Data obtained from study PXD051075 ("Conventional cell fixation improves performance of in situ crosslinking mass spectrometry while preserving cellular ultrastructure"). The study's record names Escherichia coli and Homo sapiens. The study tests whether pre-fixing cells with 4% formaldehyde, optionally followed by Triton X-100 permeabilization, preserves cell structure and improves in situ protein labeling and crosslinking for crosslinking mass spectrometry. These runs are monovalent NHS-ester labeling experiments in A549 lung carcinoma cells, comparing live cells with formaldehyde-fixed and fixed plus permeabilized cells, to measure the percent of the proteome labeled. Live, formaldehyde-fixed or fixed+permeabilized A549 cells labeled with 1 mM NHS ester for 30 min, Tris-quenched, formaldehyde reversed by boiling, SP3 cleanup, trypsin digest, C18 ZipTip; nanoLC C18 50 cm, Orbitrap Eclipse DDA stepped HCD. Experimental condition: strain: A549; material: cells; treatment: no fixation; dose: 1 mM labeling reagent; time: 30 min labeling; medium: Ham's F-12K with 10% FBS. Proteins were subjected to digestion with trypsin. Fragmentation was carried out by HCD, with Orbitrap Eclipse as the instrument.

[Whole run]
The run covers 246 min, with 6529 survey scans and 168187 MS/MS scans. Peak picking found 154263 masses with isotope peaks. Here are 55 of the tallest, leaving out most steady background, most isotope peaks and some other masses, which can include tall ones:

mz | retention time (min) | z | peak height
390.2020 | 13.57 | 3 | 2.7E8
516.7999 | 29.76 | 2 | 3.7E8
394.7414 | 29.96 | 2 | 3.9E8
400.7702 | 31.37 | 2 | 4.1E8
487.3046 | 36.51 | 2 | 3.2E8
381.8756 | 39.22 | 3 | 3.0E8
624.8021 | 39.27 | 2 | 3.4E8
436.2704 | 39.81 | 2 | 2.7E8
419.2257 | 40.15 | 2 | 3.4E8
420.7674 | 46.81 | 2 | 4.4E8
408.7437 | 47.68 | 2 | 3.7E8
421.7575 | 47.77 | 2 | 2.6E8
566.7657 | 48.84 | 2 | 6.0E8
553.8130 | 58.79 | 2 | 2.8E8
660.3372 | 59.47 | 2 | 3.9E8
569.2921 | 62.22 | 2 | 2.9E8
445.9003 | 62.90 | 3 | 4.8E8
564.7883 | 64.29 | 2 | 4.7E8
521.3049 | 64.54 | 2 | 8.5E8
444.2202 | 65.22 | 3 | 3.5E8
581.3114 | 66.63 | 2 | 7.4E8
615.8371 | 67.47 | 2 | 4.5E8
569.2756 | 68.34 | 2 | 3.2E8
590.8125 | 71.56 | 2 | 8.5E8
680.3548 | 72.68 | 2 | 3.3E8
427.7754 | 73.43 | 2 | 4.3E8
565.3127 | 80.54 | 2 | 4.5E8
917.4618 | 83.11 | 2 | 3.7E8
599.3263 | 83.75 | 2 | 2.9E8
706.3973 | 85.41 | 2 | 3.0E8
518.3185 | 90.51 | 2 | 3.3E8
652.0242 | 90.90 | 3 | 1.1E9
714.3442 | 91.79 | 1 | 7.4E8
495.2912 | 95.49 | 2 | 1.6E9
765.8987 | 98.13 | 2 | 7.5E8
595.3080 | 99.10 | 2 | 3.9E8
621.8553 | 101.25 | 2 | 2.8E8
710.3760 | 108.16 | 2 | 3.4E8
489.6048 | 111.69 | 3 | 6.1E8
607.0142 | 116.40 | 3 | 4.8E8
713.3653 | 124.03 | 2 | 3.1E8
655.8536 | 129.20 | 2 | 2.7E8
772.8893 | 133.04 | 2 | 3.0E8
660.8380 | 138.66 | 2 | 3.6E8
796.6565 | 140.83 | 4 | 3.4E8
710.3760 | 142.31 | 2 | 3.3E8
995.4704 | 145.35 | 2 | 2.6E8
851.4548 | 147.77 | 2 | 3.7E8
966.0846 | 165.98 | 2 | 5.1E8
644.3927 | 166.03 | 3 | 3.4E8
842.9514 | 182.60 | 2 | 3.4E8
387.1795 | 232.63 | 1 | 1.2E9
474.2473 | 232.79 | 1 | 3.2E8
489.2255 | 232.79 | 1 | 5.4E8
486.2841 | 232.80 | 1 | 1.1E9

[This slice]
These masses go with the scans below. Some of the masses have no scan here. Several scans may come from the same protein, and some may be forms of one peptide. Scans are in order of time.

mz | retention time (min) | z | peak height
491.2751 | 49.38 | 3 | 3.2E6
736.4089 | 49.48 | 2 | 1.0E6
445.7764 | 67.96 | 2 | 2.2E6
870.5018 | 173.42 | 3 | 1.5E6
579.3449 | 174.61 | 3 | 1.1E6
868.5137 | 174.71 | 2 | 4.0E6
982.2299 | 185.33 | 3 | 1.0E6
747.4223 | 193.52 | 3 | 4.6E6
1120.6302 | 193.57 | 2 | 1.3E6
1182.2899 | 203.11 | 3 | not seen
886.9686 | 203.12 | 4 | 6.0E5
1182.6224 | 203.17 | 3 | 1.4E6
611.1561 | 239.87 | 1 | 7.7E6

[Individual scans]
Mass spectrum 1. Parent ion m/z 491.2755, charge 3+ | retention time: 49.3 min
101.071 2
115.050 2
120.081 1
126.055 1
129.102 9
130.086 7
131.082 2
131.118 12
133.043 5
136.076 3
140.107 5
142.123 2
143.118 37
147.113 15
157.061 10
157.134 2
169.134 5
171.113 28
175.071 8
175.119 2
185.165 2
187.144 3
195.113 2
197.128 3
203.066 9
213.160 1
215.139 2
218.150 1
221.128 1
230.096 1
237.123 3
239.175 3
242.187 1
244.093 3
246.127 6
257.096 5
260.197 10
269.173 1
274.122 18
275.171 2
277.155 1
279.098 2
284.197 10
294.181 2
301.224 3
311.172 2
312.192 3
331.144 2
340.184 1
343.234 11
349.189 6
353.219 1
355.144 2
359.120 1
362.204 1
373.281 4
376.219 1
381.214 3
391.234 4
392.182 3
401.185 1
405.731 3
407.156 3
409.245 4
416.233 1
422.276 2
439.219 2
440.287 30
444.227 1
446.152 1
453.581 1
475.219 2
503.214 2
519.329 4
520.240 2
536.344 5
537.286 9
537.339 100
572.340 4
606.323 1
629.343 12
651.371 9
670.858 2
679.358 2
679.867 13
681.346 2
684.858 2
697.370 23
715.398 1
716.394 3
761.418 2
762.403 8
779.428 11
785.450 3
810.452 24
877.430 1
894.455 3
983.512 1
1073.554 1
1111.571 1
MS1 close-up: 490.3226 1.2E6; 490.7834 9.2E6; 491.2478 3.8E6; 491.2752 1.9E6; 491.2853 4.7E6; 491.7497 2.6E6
Rank 1: LTK[+56.0262]SDRPELTGAK
Match confidence: 0.40
Competing matches: none close
What each peak is: 129.10 -> y1-H2O, 130.09 -> y1-NH3, 147.11 -> y1, 187.14 -> a2, 197.13 -> b2-H2O, 215.14 -> b2, 218.15 -> y2, 275.17 -> y3, 376.22 -> y4, 453.58 -> y12+++, 537.29 -> y10++, 629.34 -> y11++, 670.86 -> y12-H2O++, 679.87 -> y12++, 715.40 -> y7, 983.51 -> b8, 1073.55 -> y10

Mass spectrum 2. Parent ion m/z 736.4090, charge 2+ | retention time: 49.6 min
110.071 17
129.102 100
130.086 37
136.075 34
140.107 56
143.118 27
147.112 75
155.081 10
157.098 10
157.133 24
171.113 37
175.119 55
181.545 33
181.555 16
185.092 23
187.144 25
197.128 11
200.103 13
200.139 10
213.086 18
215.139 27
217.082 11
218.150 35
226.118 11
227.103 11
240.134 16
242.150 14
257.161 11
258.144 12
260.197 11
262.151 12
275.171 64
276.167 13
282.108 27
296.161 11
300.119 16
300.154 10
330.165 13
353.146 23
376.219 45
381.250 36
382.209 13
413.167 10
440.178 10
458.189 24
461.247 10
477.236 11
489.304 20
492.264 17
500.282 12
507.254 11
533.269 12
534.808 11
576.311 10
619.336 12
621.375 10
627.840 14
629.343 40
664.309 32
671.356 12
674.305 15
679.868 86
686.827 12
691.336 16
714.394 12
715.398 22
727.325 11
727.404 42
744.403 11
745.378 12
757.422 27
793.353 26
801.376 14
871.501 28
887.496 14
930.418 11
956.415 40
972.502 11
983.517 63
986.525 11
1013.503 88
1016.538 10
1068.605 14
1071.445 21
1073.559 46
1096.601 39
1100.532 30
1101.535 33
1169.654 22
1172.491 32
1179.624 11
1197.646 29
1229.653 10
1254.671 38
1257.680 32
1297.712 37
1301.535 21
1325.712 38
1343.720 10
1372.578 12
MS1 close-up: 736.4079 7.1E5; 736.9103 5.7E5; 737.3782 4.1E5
Rank 1: LTK[+56.0262]SDRPELTGAK
Match confidence: 0.90
Competing matches: none close
What each peak is: 129.10 -> y1-H2O, 130.09 -> y1-NH3, 147.11 -> y1, 187.14 -> a2, 197.13 -> b2-H2O, 200.14 -> y2-H2O, 215.14 -> b2, 218.15 -> y2, 227.10 -> int. PE, 257.16 -> y3-H2O, 258.14 -> y3-NH3, 275.17 -> y3, 376.22 -> y4, 381.25 -> b3-H2O, 489.30 -> y5, 492.26 -> b8++, 627.84 -> b11++, 629.34 -> y11++, 671.36 -> y12-NH3++, 679.87 -> y12++, 715.40 -> y7, 727.40 -> prec-H2O++, 757.42 -> b6, 871.50 -> y8, 983.52 -> b8, 986.53 -> y9, 1068.61 -> a9, 1073.56 -> y10, 1096.60 -> b9, 1169.65 -> a10, 1197.65 -> b10, 1254.67 -> b11, 1257.68 -> y11, 1297.71 -> a12, 1325.71 -> b12

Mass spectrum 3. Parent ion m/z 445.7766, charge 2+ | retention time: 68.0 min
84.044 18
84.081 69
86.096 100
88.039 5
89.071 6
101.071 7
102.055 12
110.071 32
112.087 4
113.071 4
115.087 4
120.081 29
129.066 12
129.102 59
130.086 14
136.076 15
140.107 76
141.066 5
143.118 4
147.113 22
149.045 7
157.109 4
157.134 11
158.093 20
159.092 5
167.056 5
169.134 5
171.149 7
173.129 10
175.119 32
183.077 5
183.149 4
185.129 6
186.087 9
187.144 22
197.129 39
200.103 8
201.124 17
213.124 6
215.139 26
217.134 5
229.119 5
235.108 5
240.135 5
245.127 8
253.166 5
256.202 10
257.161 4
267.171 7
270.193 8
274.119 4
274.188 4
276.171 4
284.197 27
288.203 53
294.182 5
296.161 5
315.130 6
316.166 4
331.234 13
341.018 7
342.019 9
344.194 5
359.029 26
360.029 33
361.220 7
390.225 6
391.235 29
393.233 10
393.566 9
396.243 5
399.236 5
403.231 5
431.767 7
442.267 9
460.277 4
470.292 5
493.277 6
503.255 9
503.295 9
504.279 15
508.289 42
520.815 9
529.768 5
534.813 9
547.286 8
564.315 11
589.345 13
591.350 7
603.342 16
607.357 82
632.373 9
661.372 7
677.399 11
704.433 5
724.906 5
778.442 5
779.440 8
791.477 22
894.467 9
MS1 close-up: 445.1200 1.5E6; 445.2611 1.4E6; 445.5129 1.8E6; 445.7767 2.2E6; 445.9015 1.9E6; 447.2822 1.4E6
Rank 1: VK[+56.0262]VFSVR
Match confidence: 0.90
Competing matches: none close
What each peak is: 112.09 -> immonium R-NH3, 120.08 -> immonium F, 157.11 -> y1-H2O, 158.09 -> y1-NH3, 175.12 -> y1, 256.20 -> a2, 257.16 -> y2-NH3, 267.17 -> b2-NH3, 274.19 -> y2, 284.20 -> b2, 344.19 -> y3-NH3, 361.22 -> y3, 396.24 -> y6++, 508.29 -> y4, 589.35 -> y5-H2O, 607.36 -> y5, 791.48 -> y6

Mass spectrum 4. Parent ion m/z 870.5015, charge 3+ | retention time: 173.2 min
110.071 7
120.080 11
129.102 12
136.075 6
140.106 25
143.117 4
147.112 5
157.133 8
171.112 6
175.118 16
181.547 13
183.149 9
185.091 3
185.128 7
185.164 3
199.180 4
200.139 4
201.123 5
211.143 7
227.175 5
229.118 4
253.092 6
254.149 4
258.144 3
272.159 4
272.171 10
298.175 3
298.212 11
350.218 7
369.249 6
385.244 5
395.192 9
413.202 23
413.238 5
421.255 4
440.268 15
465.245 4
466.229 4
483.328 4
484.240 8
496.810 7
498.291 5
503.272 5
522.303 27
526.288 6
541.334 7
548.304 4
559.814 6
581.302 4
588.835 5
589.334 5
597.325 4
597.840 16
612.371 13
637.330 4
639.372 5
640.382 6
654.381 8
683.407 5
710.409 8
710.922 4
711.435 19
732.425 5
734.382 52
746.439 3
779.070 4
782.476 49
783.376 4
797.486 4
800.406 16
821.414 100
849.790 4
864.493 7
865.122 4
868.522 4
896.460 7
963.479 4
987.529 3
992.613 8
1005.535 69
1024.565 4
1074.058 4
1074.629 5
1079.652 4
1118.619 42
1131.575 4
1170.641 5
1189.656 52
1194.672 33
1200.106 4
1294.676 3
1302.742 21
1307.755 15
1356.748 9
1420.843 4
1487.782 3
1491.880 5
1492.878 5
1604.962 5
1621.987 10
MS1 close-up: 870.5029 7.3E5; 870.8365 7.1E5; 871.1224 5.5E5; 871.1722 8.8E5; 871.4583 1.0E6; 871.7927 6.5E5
Rank 1: VAAKLEVAPISDIIAIK[+56.0262]SPDTFVR
Match confidence: 0.90
Competing matches: none close
What each peak is: 120.08 -> immonium F, 143.12 -> a2, 157.13 -> int. IA-CO, 171.11 -> b2, 175.12 -> y1, 183.15 -> int. PI-CO, 185.09 -> int. SP, 185.13 -> int. IA, 199.18 -> int. II-CO, 200.14 -> int. AK, 201.12 -> int. IS, 211.14 -> int. PI, 227.18 -> int. II, 229.12 -> int. EV, 254.15 -> int. K[+56.0262]S-H2O, 272.16 -> int. K[+56.0262]S, 298.18 -> b6-NH3++, 298.21 -> int. IK[+56.0262], 369.25 -> int. AIK[+56.0262], 385.24 -> int. IK[+56.0262]S, 413.20 -> int. PISD, 413.24 -> int. LEVA, 421.26 -> y3, 440.27 -> b9++, 483.33 -> b5, 484.24 -> int. K[+56.0262]SPD, 496.81 -> b10++, 503.27 -> y8++, 522.30 -> y4, 526.29 -> int. PISDI, 559.81 -> y9++, 588.84 -> b12-H2O++, 589.33 -> b12-H2O++ isotope, 597.84 -> b12++, 612.37 -> b6, 637.33 -> y5, 639.37 -> int. PISDII, 654.38 -> b13++, 710.92 -> b14++, 711.44 -> b7, 734.38 -> y6, 746.44 -> b15++, 782.48 -> b8, 821.41 -> y7, 864.49 -> prec-H2O+++, 987.53 -> y8-H2O, 992.61 -> b10, 1005.54 -> y8, 1079.65 -> b11, 1118.62 -> y9, 1189.66 -> y10, 1194.67 -> b12, 1302.74 -> y11, 1307.76 -> b13, 1420.84 -> b14, 1491.88 -> b15, 1492.88 -> b15 isotope, 1604.96 -> b16

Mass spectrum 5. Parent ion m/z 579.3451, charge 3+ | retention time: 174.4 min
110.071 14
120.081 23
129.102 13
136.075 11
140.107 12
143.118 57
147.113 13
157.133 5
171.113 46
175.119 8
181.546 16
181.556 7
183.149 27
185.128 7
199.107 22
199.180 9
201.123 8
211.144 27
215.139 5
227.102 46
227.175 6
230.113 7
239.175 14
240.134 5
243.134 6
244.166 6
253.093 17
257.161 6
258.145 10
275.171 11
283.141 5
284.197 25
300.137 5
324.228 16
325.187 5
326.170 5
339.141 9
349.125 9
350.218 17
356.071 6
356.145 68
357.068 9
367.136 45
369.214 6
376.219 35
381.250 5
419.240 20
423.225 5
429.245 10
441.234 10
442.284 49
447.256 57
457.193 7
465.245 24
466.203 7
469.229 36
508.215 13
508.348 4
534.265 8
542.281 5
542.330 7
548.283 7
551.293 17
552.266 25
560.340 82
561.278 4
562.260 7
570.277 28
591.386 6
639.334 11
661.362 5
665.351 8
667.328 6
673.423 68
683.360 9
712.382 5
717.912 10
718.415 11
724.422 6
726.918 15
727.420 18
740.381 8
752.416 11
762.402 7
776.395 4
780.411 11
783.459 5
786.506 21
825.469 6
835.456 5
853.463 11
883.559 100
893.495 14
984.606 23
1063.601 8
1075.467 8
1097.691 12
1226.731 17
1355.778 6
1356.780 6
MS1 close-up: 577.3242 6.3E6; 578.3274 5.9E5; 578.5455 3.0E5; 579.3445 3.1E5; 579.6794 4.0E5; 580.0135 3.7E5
Rank 1: GLLPEELTPLILATQK
Match confidence: 0.99
Competing matches: none close
What each peak is: 129.10 -> y1-H2O, 143.12 -> a2, 147.11 -> y1, 157.13 -> int. LA-CO, 171.11 -> b2, 183.15 -> int. LP-CO, 185.13 -> int. LA, 199.11 -> int. TP, 199.18 -> int. LL-CO, 211.14 -> int. LP, 215.14 -> int. LT, 227.10 -> int. PE, 227.18 -> int. LL, 230.11 -> int. TQ, 243.13 -> int. EL, 257.16 -> y2-H2O, 258.15 -> y2-NH3, 275.17 -> y2, 284.20 -> b3, 324.23 -> int. LLP, 356.15 -> int. PEE, 376.22 -> y3, 381.25 -> b4, 429.25 -> y4-H2O, 441.23 -> int. ELTP, 442.28 -> y8++, 447.26 -> y4, 469.23 -> int. LPEE, 508.35 -> int. PLILA, 542.33 -> y5-H2O, 560.34 -> y5, 570.28 -> int. PEELT, 639.33 -> b6, 667.33 -> int. PEELTP, 673.42 -> y6, 717.91 -> y13-H2O++, 718.42 -> y13-H2O++ isotope, 724.42 -> a7, 726.92 -> y13++, 727.42 -> y13++ isotope, 752.42 -> b7, 783.46 -> y14++, 786.51 -> y7, 825.47 -> a8, 835.46 -> b8-H2O, 853.46 -> b8, 883.56 -> y8, 984.61 -> y9, 1063.60 -> b10, 1097.69 -> y10, 1226.73 -> y11, 1355.78 -> y12, 1356.78 -> y12 isotope

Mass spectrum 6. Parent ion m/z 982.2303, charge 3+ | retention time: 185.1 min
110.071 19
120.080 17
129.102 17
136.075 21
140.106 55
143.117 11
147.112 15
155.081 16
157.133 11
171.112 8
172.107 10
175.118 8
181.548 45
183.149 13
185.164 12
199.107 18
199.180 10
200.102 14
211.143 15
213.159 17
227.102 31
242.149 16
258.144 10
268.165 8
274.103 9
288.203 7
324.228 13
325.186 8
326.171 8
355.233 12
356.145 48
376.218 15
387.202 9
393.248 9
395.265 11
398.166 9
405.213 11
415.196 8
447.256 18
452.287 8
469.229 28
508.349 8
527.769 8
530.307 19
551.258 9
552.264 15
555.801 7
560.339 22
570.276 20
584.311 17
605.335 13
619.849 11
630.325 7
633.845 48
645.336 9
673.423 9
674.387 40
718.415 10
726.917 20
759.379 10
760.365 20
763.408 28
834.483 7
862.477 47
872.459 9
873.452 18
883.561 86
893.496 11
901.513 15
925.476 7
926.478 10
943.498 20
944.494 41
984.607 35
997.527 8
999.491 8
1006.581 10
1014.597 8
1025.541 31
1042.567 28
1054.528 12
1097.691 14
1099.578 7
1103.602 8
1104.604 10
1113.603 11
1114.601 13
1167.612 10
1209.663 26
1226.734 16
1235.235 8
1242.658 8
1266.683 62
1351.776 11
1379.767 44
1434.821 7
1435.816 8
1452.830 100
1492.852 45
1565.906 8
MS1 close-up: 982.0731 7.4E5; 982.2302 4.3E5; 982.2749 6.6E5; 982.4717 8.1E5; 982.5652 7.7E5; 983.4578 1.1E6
Against scan 5, this peptide measures about 1208.66 Da heavier. Recurring here: scan 5's y4, y5, y6, y8, y9, y10, y11 and y13++. Moved by the same mass: scan 5's b2 to 1379.77 (b12 here), b3 to 1492.85 (b13 here).
Rank 1: VLVAQHDVYK[+56.0262]GLLPEELTPLILATQK
Match confidence: 0.90
Competing matches: none close
What each peak is: 110.07 -> immonium H, 129.10 -> y1-H2O, 136.08 -> immonium Y, 143.12 -> int. VA-CO, 147.11 -> y1, 171.11 -> int. VA, 172.11 -> int. AQ-CO, 183.15 -> int. LP-CO, 185.16 -> a2, 199.11 -> int. TP, 200.10 -> int. AQ, 211.14 -> int. LP, 213.16 -> b2, 227.10 -> int. PE, 242.15 -> int. K[+56.0262]G, 258.14 -> y2-NH3, 324.23 -> int. LLP, 355.23 -> int. K[+56.0262]GL, 356.15 -> int. PEE, 376.22 -> y3, 405.21 -> int. YK[+56.0262]G, 447.26 -> y4, 469.23 -> int. LPEE, 508.35 -> int. PLILA, 560.34 -> y5, 570.28 -> int. PEELT, 605.34 -> b10++, 633.85 -> b11++, 673.42 -> y6, 726.92 -> y13++, 763.41 -> b7, 834.48 -> a8, 862.48 -> b8, 883.56 -> y8, 984.61 -> y9, 1025.54 -> b9, 1097.69 -> y10, 1209.66 -> b10, 1226.73 -> y11, 1266.68 -> b11, 1351.78 -> a12, 1379.77 -> b12, 1434.82 -> y13-H2O, 1435.82 -> y13-H2O isotope, 1452.83 -> y13, 1492.85 -> b13, 1565.91 -> y14

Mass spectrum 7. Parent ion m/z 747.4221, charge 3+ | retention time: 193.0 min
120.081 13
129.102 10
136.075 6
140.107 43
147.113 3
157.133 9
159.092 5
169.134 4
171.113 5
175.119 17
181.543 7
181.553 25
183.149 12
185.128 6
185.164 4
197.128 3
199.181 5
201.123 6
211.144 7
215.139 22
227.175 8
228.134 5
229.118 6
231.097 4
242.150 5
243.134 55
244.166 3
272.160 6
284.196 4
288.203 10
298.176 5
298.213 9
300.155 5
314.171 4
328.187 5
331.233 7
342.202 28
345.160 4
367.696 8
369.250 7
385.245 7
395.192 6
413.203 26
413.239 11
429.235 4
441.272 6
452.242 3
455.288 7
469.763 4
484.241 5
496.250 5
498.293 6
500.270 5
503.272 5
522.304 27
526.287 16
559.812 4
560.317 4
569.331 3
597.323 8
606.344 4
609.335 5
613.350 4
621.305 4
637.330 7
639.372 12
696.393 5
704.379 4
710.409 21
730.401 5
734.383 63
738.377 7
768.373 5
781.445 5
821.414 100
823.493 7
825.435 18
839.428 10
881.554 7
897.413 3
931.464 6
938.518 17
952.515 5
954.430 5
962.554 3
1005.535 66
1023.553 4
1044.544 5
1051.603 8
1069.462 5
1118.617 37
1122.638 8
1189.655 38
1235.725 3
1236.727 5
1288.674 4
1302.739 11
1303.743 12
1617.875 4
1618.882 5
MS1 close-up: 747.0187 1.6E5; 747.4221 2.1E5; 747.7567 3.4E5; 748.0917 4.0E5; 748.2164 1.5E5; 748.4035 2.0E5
Against scan 4, the neutral mass is about 369.24 Da lighter. The peaks in common include that scan's y6, y7, y8, y8++, y9, y9++, y10 and y11. Moved by the same mass: scan 4's b6 to 243.13 (b2 here), b7 to 342.20 (b3 here), b8 to 413.24 (b4 here), b11 to 710.41 (b7 here), b12 to 825.44 (b8 here).
Rank 1: LEVAPISDIIAIK[+56.0262]SPDTFVR
Match confidence: 0.90
Competing matches: none close
What each peak is: 120.08 -> immonium F, 157.13 -> int. IA-CO, 171.11 -> int. VA, 175.12 -> y1, 183.15 -> int. PI-CO, 185.13 -> int. IA, 199.18 -> int. II-CO, 201.12 -> int. IS, 211.14 -> int. PI, 215.14 -> a2, 227.18 -> int. II, 229.12 -> int. EV, 243.13 -> b2, 244.17 -> int. K[+56.0262]S-CO, 272.16 -> int. K[+56.0262]S, 298.18 -> int. PIS, 298.21 -> int. IK[+56.0262], 300.16 -> int. EVA, 342.20 -> b3, 367.70 -> y6++, 369.25 -> int. AIK[+56.0262], 385.25 -> a4, 413.20 -> int. PISD, 413.24 -> b4, 429.24 -> int. ISDI, 484.24 -> int. K[+56.0262]SPD, 503.27 -> y8++, 522.30 -> y4, 526.29 -> int. PISDI, 559.81 -> y9++, 560.32 -> y9++ isotope, 637.33 -> y5, 639.37 -> int. PISDII, 710.41 -> b7, 734.38 -> y6, 821.41 -> y7, 825.44 -> b8, 938.52 -> b9, 1005.54 -> y8, 1051.60 -> b10, 1118.62 -> y9, 1122.64 -> b11, 1189.66 -> y10, 1235.73 -> b12, 1236.73 -> b12 isotope, 1302.74 -> y11, 1303.74 -> y11 isotope, 1617.88 -> y14, 1618.88 -> y14 isotope

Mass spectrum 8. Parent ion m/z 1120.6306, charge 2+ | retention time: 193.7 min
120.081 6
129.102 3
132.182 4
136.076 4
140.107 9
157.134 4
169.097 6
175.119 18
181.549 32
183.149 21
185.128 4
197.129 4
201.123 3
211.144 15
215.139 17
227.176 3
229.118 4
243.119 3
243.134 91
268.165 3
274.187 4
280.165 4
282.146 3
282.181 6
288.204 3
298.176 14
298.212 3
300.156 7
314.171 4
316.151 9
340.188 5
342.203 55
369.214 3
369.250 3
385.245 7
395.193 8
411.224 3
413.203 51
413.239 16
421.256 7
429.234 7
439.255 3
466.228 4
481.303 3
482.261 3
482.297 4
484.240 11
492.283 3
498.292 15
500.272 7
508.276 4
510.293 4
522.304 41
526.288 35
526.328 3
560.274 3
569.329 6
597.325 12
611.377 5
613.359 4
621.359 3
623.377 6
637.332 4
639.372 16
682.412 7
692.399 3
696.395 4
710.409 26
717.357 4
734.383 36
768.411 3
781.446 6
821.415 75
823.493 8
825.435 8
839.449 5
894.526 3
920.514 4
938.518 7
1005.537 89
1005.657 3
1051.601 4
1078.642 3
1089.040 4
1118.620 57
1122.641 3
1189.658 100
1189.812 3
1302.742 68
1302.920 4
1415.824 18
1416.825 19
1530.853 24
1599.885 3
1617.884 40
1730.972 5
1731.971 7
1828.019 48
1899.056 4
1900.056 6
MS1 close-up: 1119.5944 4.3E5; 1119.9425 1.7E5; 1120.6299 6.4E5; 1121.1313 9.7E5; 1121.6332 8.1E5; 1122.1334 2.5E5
The same neutral mass as scan 7, at another charge. The peaks in common include that scan's y5, y6, y7, y8, y9, y10, y11 and y14.
Rank 1: LEVAPISDIIAIK[+56.0262]SPDTFVR
Match confidence: 0.90
Competing matches: none close
What each peak is: 120.08 -> immonium F, 157.13 -> int. IA-CO, 169.10 -> int. AP, 175.12 -> y1, 183.15 -> int. PI-CO, 185.13 -> int. IA, 201.12 -> int. IS, 211.14 -> int. PI, 215.14 -> a2, 227.18 -> int. II, 229.12 -> int. EV, 243.13 -> b2, 268.17 -> int. VAP, 274.19 -> y2, 280.17 -> int. PIS-H2O, 282.15 -> int. EVA-H2O, 282.18 -> int. API, 298.18 -> int. PIS, 298.21 -> int. IK[+56.0262], 300.16 -> int. EVA, 316.15 -> int. ISD, 342.20 -> b3, 369.21 -> int. K[+56.0262]SP, 369.25 -> int. AIK[+56.0262], 385.25 -> a4, 413.20 -> int. PISD, 413.24 -> b4, 421.26 -> y3, 429.23 -> int. ISDI, 482.30 -> a5, 484.24 -> int. K[+56.0262]SPD, 492.28 -> b5-H2O, 510.29 -> b5, 522.30 -> y4, 526.29 -> int. PISDI, 560.27 -> int. PDTFV, 623.38 -> b6, 637.33 -> y5, 639.37 -> int. PISDII, 682.41 -> a7, 692.40 -> b7-H2O, 710.41 -> b7, 717.36 -> y6-NH3, 734.38 -> y6, 821.42 -> y7, 825.44 -> b8, 920.51 -> b9-H2O, 938.52 -> b9, 1005.54 -> y8, 1051.60 -> b10, 1118.62 -> y9, 1122.64 -> b11, 1189.66 -> y10, 1302.74 -> y11, 1415.82 -> y12, 1416.83 -> y12 isotope, 1530.85 -> y13, 1599.89 -> y14-H2O, 1617.88 -> y14, 1730.97 -> y15, 1731.97 -> y15 isotope, 1828.02 -> y16, 1899.06 -> y17, 1900.06 -> y17 isotope

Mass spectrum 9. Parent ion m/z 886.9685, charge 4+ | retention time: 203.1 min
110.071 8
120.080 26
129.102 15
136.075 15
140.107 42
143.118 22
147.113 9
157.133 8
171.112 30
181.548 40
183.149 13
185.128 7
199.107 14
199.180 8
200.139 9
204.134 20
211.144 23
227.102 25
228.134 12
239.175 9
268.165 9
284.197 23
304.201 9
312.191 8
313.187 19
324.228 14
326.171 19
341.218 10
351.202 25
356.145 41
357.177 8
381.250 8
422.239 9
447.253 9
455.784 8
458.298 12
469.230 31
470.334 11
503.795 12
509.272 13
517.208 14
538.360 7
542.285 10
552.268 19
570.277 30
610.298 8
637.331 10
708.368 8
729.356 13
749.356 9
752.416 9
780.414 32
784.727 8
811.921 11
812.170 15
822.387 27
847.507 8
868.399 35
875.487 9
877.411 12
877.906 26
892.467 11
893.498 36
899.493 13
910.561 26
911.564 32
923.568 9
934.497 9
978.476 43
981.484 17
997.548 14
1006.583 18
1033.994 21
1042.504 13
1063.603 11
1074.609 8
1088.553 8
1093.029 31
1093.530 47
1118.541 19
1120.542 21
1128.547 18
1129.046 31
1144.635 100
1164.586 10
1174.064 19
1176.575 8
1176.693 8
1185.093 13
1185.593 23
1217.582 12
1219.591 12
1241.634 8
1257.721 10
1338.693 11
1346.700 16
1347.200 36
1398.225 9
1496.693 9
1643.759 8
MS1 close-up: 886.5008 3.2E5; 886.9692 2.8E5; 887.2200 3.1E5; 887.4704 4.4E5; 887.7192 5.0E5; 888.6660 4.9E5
Relative to scan 5, the neutral mass is about 1808.83 Da heavier. The peaks in common include that scan's b2, b3, b4, b7, b10 and y1. Moved by the same mass, divided by the ion's charge: scan 5's y8++ to 1346.70 (y24++ here).
Rank 1: GLLPEELTPLILATQK[+56.0262]QFNYTHIC[+57.0215]AGASAFGK
Match confidence: 0.90
Competing matches: none close
What each peak is: 110.07 -> immonium H, 120.08 -> immonium F, 129.10 -> y1-H2O, 136.08 -> immonium Y, 143.12 -> a2, 147.11 -> y1, 171.11 -> b2, 204.13 -> y2, 284.20 -> b3, 312.19 -> int. LTP, 324.23 -> int. LLP, 351.20 -> y3, 356.15 -> int. PEE, 381.25 -> b4, 422.24 -> y4, 469.23 -> int. LPEE, 509.27 -> y5, 570.28 -> int. PEELT, 610.30 -> y12++, 637.33 -> y7, 708.37 -> y8, 752.42 -> b7, 822.39 -> y15++, 868.40 -> y9, 877.41 -> y16-H2O++, 877.91 -> y16-NH3++, 978.48 -> y17++, 981.48 -> y10, 1033.99 -> y18-NH3++, 1042.50 -> y18++, 1063.60 -> b10, 1093.03 -> y19++, 1093.53 -> y19++ isotope, 1118.54 -> y11, 1128.55 -> y20++, 1129.05 -> y20++ isotope, 1176.58 -> y21-NH3++, 1176.69 -> b11, 1185.09 -> y21++, 1185.59 -> y21++ isotope, 1219.59 -> y12, 1241.63 -> y22++, 1346.70 -> y24++, 1347.20 -> y24++ isotope, 1496.69 -> y14, 1643.76 -> y15

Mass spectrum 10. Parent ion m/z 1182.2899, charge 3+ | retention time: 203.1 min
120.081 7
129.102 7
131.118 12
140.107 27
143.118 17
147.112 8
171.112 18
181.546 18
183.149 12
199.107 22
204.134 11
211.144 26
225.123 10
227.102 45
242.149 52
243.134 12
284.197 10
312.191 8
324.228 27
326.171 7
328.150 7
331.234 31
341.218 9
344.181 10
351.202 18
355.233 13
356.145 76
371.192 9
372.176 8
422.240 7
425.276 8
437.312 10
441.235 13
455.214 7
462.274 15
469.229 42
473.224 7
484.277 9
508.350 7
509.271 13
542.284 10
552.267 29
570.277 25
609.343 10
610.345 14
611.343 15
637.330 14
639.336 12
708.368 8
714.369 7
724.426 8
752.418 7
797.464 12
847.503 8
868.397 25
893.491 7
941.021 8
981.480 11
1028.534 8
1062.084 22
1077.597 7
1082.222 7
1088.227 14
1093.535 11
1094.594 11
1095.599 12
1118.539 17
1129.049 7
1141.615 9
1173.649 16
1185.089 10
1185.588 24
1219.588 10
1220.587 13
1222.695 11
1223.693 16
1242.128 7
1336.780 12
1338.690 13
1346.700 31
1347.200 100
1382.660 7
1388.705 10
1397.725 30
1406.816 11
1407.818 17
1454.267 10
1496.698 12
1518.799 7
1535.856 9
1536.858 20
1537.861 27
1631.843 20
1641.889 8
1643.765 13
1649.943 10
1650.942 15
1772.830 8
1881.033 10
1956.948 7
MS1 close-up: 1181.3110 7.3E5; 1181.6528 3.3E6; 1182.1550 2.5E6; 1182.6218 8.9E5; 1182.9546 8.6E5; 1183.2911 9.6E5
The same neutral mass as scan 9, in a different charge state and at about the same time. Recurring here: that scan's y9, y10, y11, y12, y14, y15, y21++ and y24++.
Rank 1: GLLPEELTPLILATQK[+56.0262]QFNYTHIC[+57.0215]AGASAFGK
Match confidence: 0.85
Competing matches: none close
What each peak is: 120.08 -> immonium F, 129.10 -> y1-H2O, 143.12 -> a2, 147.11 -> y1, 171.11 -> b2, 204.13 -> y2, 284.20 -> b3, 351.20 -> y3, 422.24 -> y4, 509.27 -> y5, 611.34 -> a6, 637.33 -> y7, 639.34 -> b6, 708.37 -> y8, 724.43 -> a7, 752.42 -> b7, 868.40 -> y9, 981.48 -> y10, 1118.54 -> y11, 1185.09 -> y21++, 1185.59 -> y21++ isotope, 1219.59 -> y12, 1220.59 -> y12 isotope, 1346.70 -> y24++, 1382.66 -> y13, 1388.71 -> y25-NH3++, 1496.70 -> y14, 1518.80 -> b27++, 1643.77 -> y15

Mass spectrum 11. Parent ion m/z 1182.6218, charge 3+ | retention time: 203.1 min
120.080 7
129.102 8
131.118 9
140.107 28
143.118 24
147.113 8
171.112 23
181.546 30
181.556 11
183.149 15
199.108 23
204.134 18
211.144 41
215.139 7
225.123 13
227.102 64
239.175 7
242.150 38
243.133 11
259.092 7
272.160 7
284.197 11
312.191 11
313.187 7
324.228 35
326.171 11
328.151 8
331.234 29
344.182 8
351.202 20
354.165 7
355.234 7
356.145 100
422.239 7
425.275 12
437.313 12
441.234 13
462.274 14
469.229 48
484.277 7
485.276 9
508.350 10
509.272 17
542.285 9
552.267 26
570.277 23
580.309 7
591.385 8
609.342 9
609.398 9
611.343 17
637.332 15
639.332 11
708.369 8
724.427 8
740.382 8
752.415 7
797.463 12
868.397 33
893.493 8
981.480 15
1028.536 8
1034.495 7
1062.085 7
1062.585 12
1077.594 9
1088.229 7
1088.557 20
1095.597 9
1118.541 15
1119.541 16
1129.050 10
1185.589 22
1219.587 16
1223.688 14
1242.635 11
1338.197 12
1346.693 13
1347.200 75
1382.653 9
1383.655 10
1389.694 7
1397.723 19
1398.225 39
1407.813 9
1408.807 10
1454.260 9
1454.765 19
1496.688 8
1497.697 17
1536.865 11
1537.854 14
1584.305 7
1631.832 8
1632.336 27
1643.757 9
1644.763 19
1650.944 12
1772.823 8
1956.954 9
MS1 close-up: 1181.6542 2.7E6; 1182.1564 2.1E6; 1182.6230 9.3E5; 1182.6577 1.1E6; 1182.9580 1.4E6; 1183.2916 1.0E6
Against scan 10, the neutral mass is about 1.00 Da heavier. Recurring here: scan 10's y8, y9, y10, y11, y12, y13, y14 and y15. Shifted by that mass, divided by the ion's charge: scan 10's y21++ to 1185.59, y24++ to 1347.20.
Rank 1: GLLPEELTPLILATQK[+57.0215]QFNYTHIC[+57.0215]AGASAFGK
Match confidence: 0.70
Competing matches: none close
What each peak is: 120.08 -> immonium F, 129.10 -> y1-H2O, 143.12 -> a2, 147.11 -> y1, 171.11 -> b2, 204.13 -> y2, 284.20 -> b3, 312.19 -> int. LTP, 324.23 -> int. LLP, 326.17 -> int. ELT-H2O, 344.18 -> int. ELT, 351.20 -> y3, 356.15 -> int. PEE, 422.24 -> y4, 425.28 -> int. LTPL, 437.31 -> int. PLIL, 441.23 -> int. ELTP, 469.23 -> int. LPEE, 508.35 -> int. PLILA, 509.27 -> y5, 570.28 -> int. PEELT, 580.31 -> y6, 609.40 -> int. PLILAT, 611.34 -> a6, 637.33 -> y7, 639.33 -> b6, 708.37 -> y8, 724.43 -> a7, 752.42 -> b7, 868.40 -> y9, 981.48 -> y10, 1034.50 -> y18-NH3++, 1088.23 -> y29+++, 1088.56 -> y29+++ isotope, 1118.54 -> y11, 1119.54 -> y11 isotope, 1129.05 -> y20++, 1185.59 -> y21++, 1219.59 -> y12, 1338.20 -> y24-H2O++, 1347.20 -> y24++, 1382.65 -> y13, 1383.66 -> y13 isotope, 1397.72 -> y25++, 1398.23 -> y25++ isotope, 1454.26 -> y26++, 1454.77 -> y26++ isotope, 1496.69 -> y14, 1631.83 -> y29++, 1632.34 -> y29++ isotope, 1643.76 -> y15, 1956.95 -> y17

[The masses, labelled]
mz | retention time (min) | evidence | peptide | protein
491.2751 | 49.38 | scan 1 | LTK[+56.0262]SDRPELTGAK (only a guess) | ETFA, if the peptide is right
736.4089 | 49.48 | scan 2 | LTK[+56.0262]SDRPELTGAK | ETFA
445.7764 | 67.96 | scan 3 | VK[+56.0262]VFSVR | ETFA
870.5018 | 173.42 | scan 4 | VAAKLEVAPISDIIAIK[+56.0262]SPDTFVR | ETFA
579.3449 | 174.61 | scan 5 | GLLPEELTPLILATQK | ETFA
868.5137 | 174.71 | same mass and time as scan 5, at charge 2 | GLLPEELTPLILATQK | ETFA
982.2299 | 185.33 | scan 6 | VLVAQHDVYK[+56.0262]GLLPEELTPLILATQK | ETFA
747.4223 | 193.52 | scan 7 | LEVAPISDIIAIK[+56.0262]SPDTFVR | ETFA
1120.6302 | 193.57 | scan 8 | LEVAPISDIIAIK[+56.0262]SPDTFVR | ETFA
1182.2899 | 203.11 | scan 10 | GLLPEELTPLILATQK[+56.0262]QFNYTHIC[+57.0215]AGASAFGK | ETFA
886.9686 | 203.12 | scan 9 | GLLPEELTPLILATQK[+56.0262]QFNYTHIC[+57.0215]AGASAFGK | ETFA
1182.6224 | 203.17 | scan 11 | GLLPEELTPLILATQK[+57.0215]QFNYTHIC[+57.0215]AGASAFGK (uncertain) | ETFA, if the peptide is right
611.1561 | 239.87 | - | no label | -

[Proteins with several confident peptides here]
- Scans 2, 3, 4, 5, 6, 7, 8, 9 and 10: 7 peptides of Electron transfer flavoprotein subunit alpha, mitochondrial (ETFA, P13804). These scans cover residues 76-117, 123-146, 163-169 and 204-216 of its 333 residues. Scans 1 and 11 may belong here too.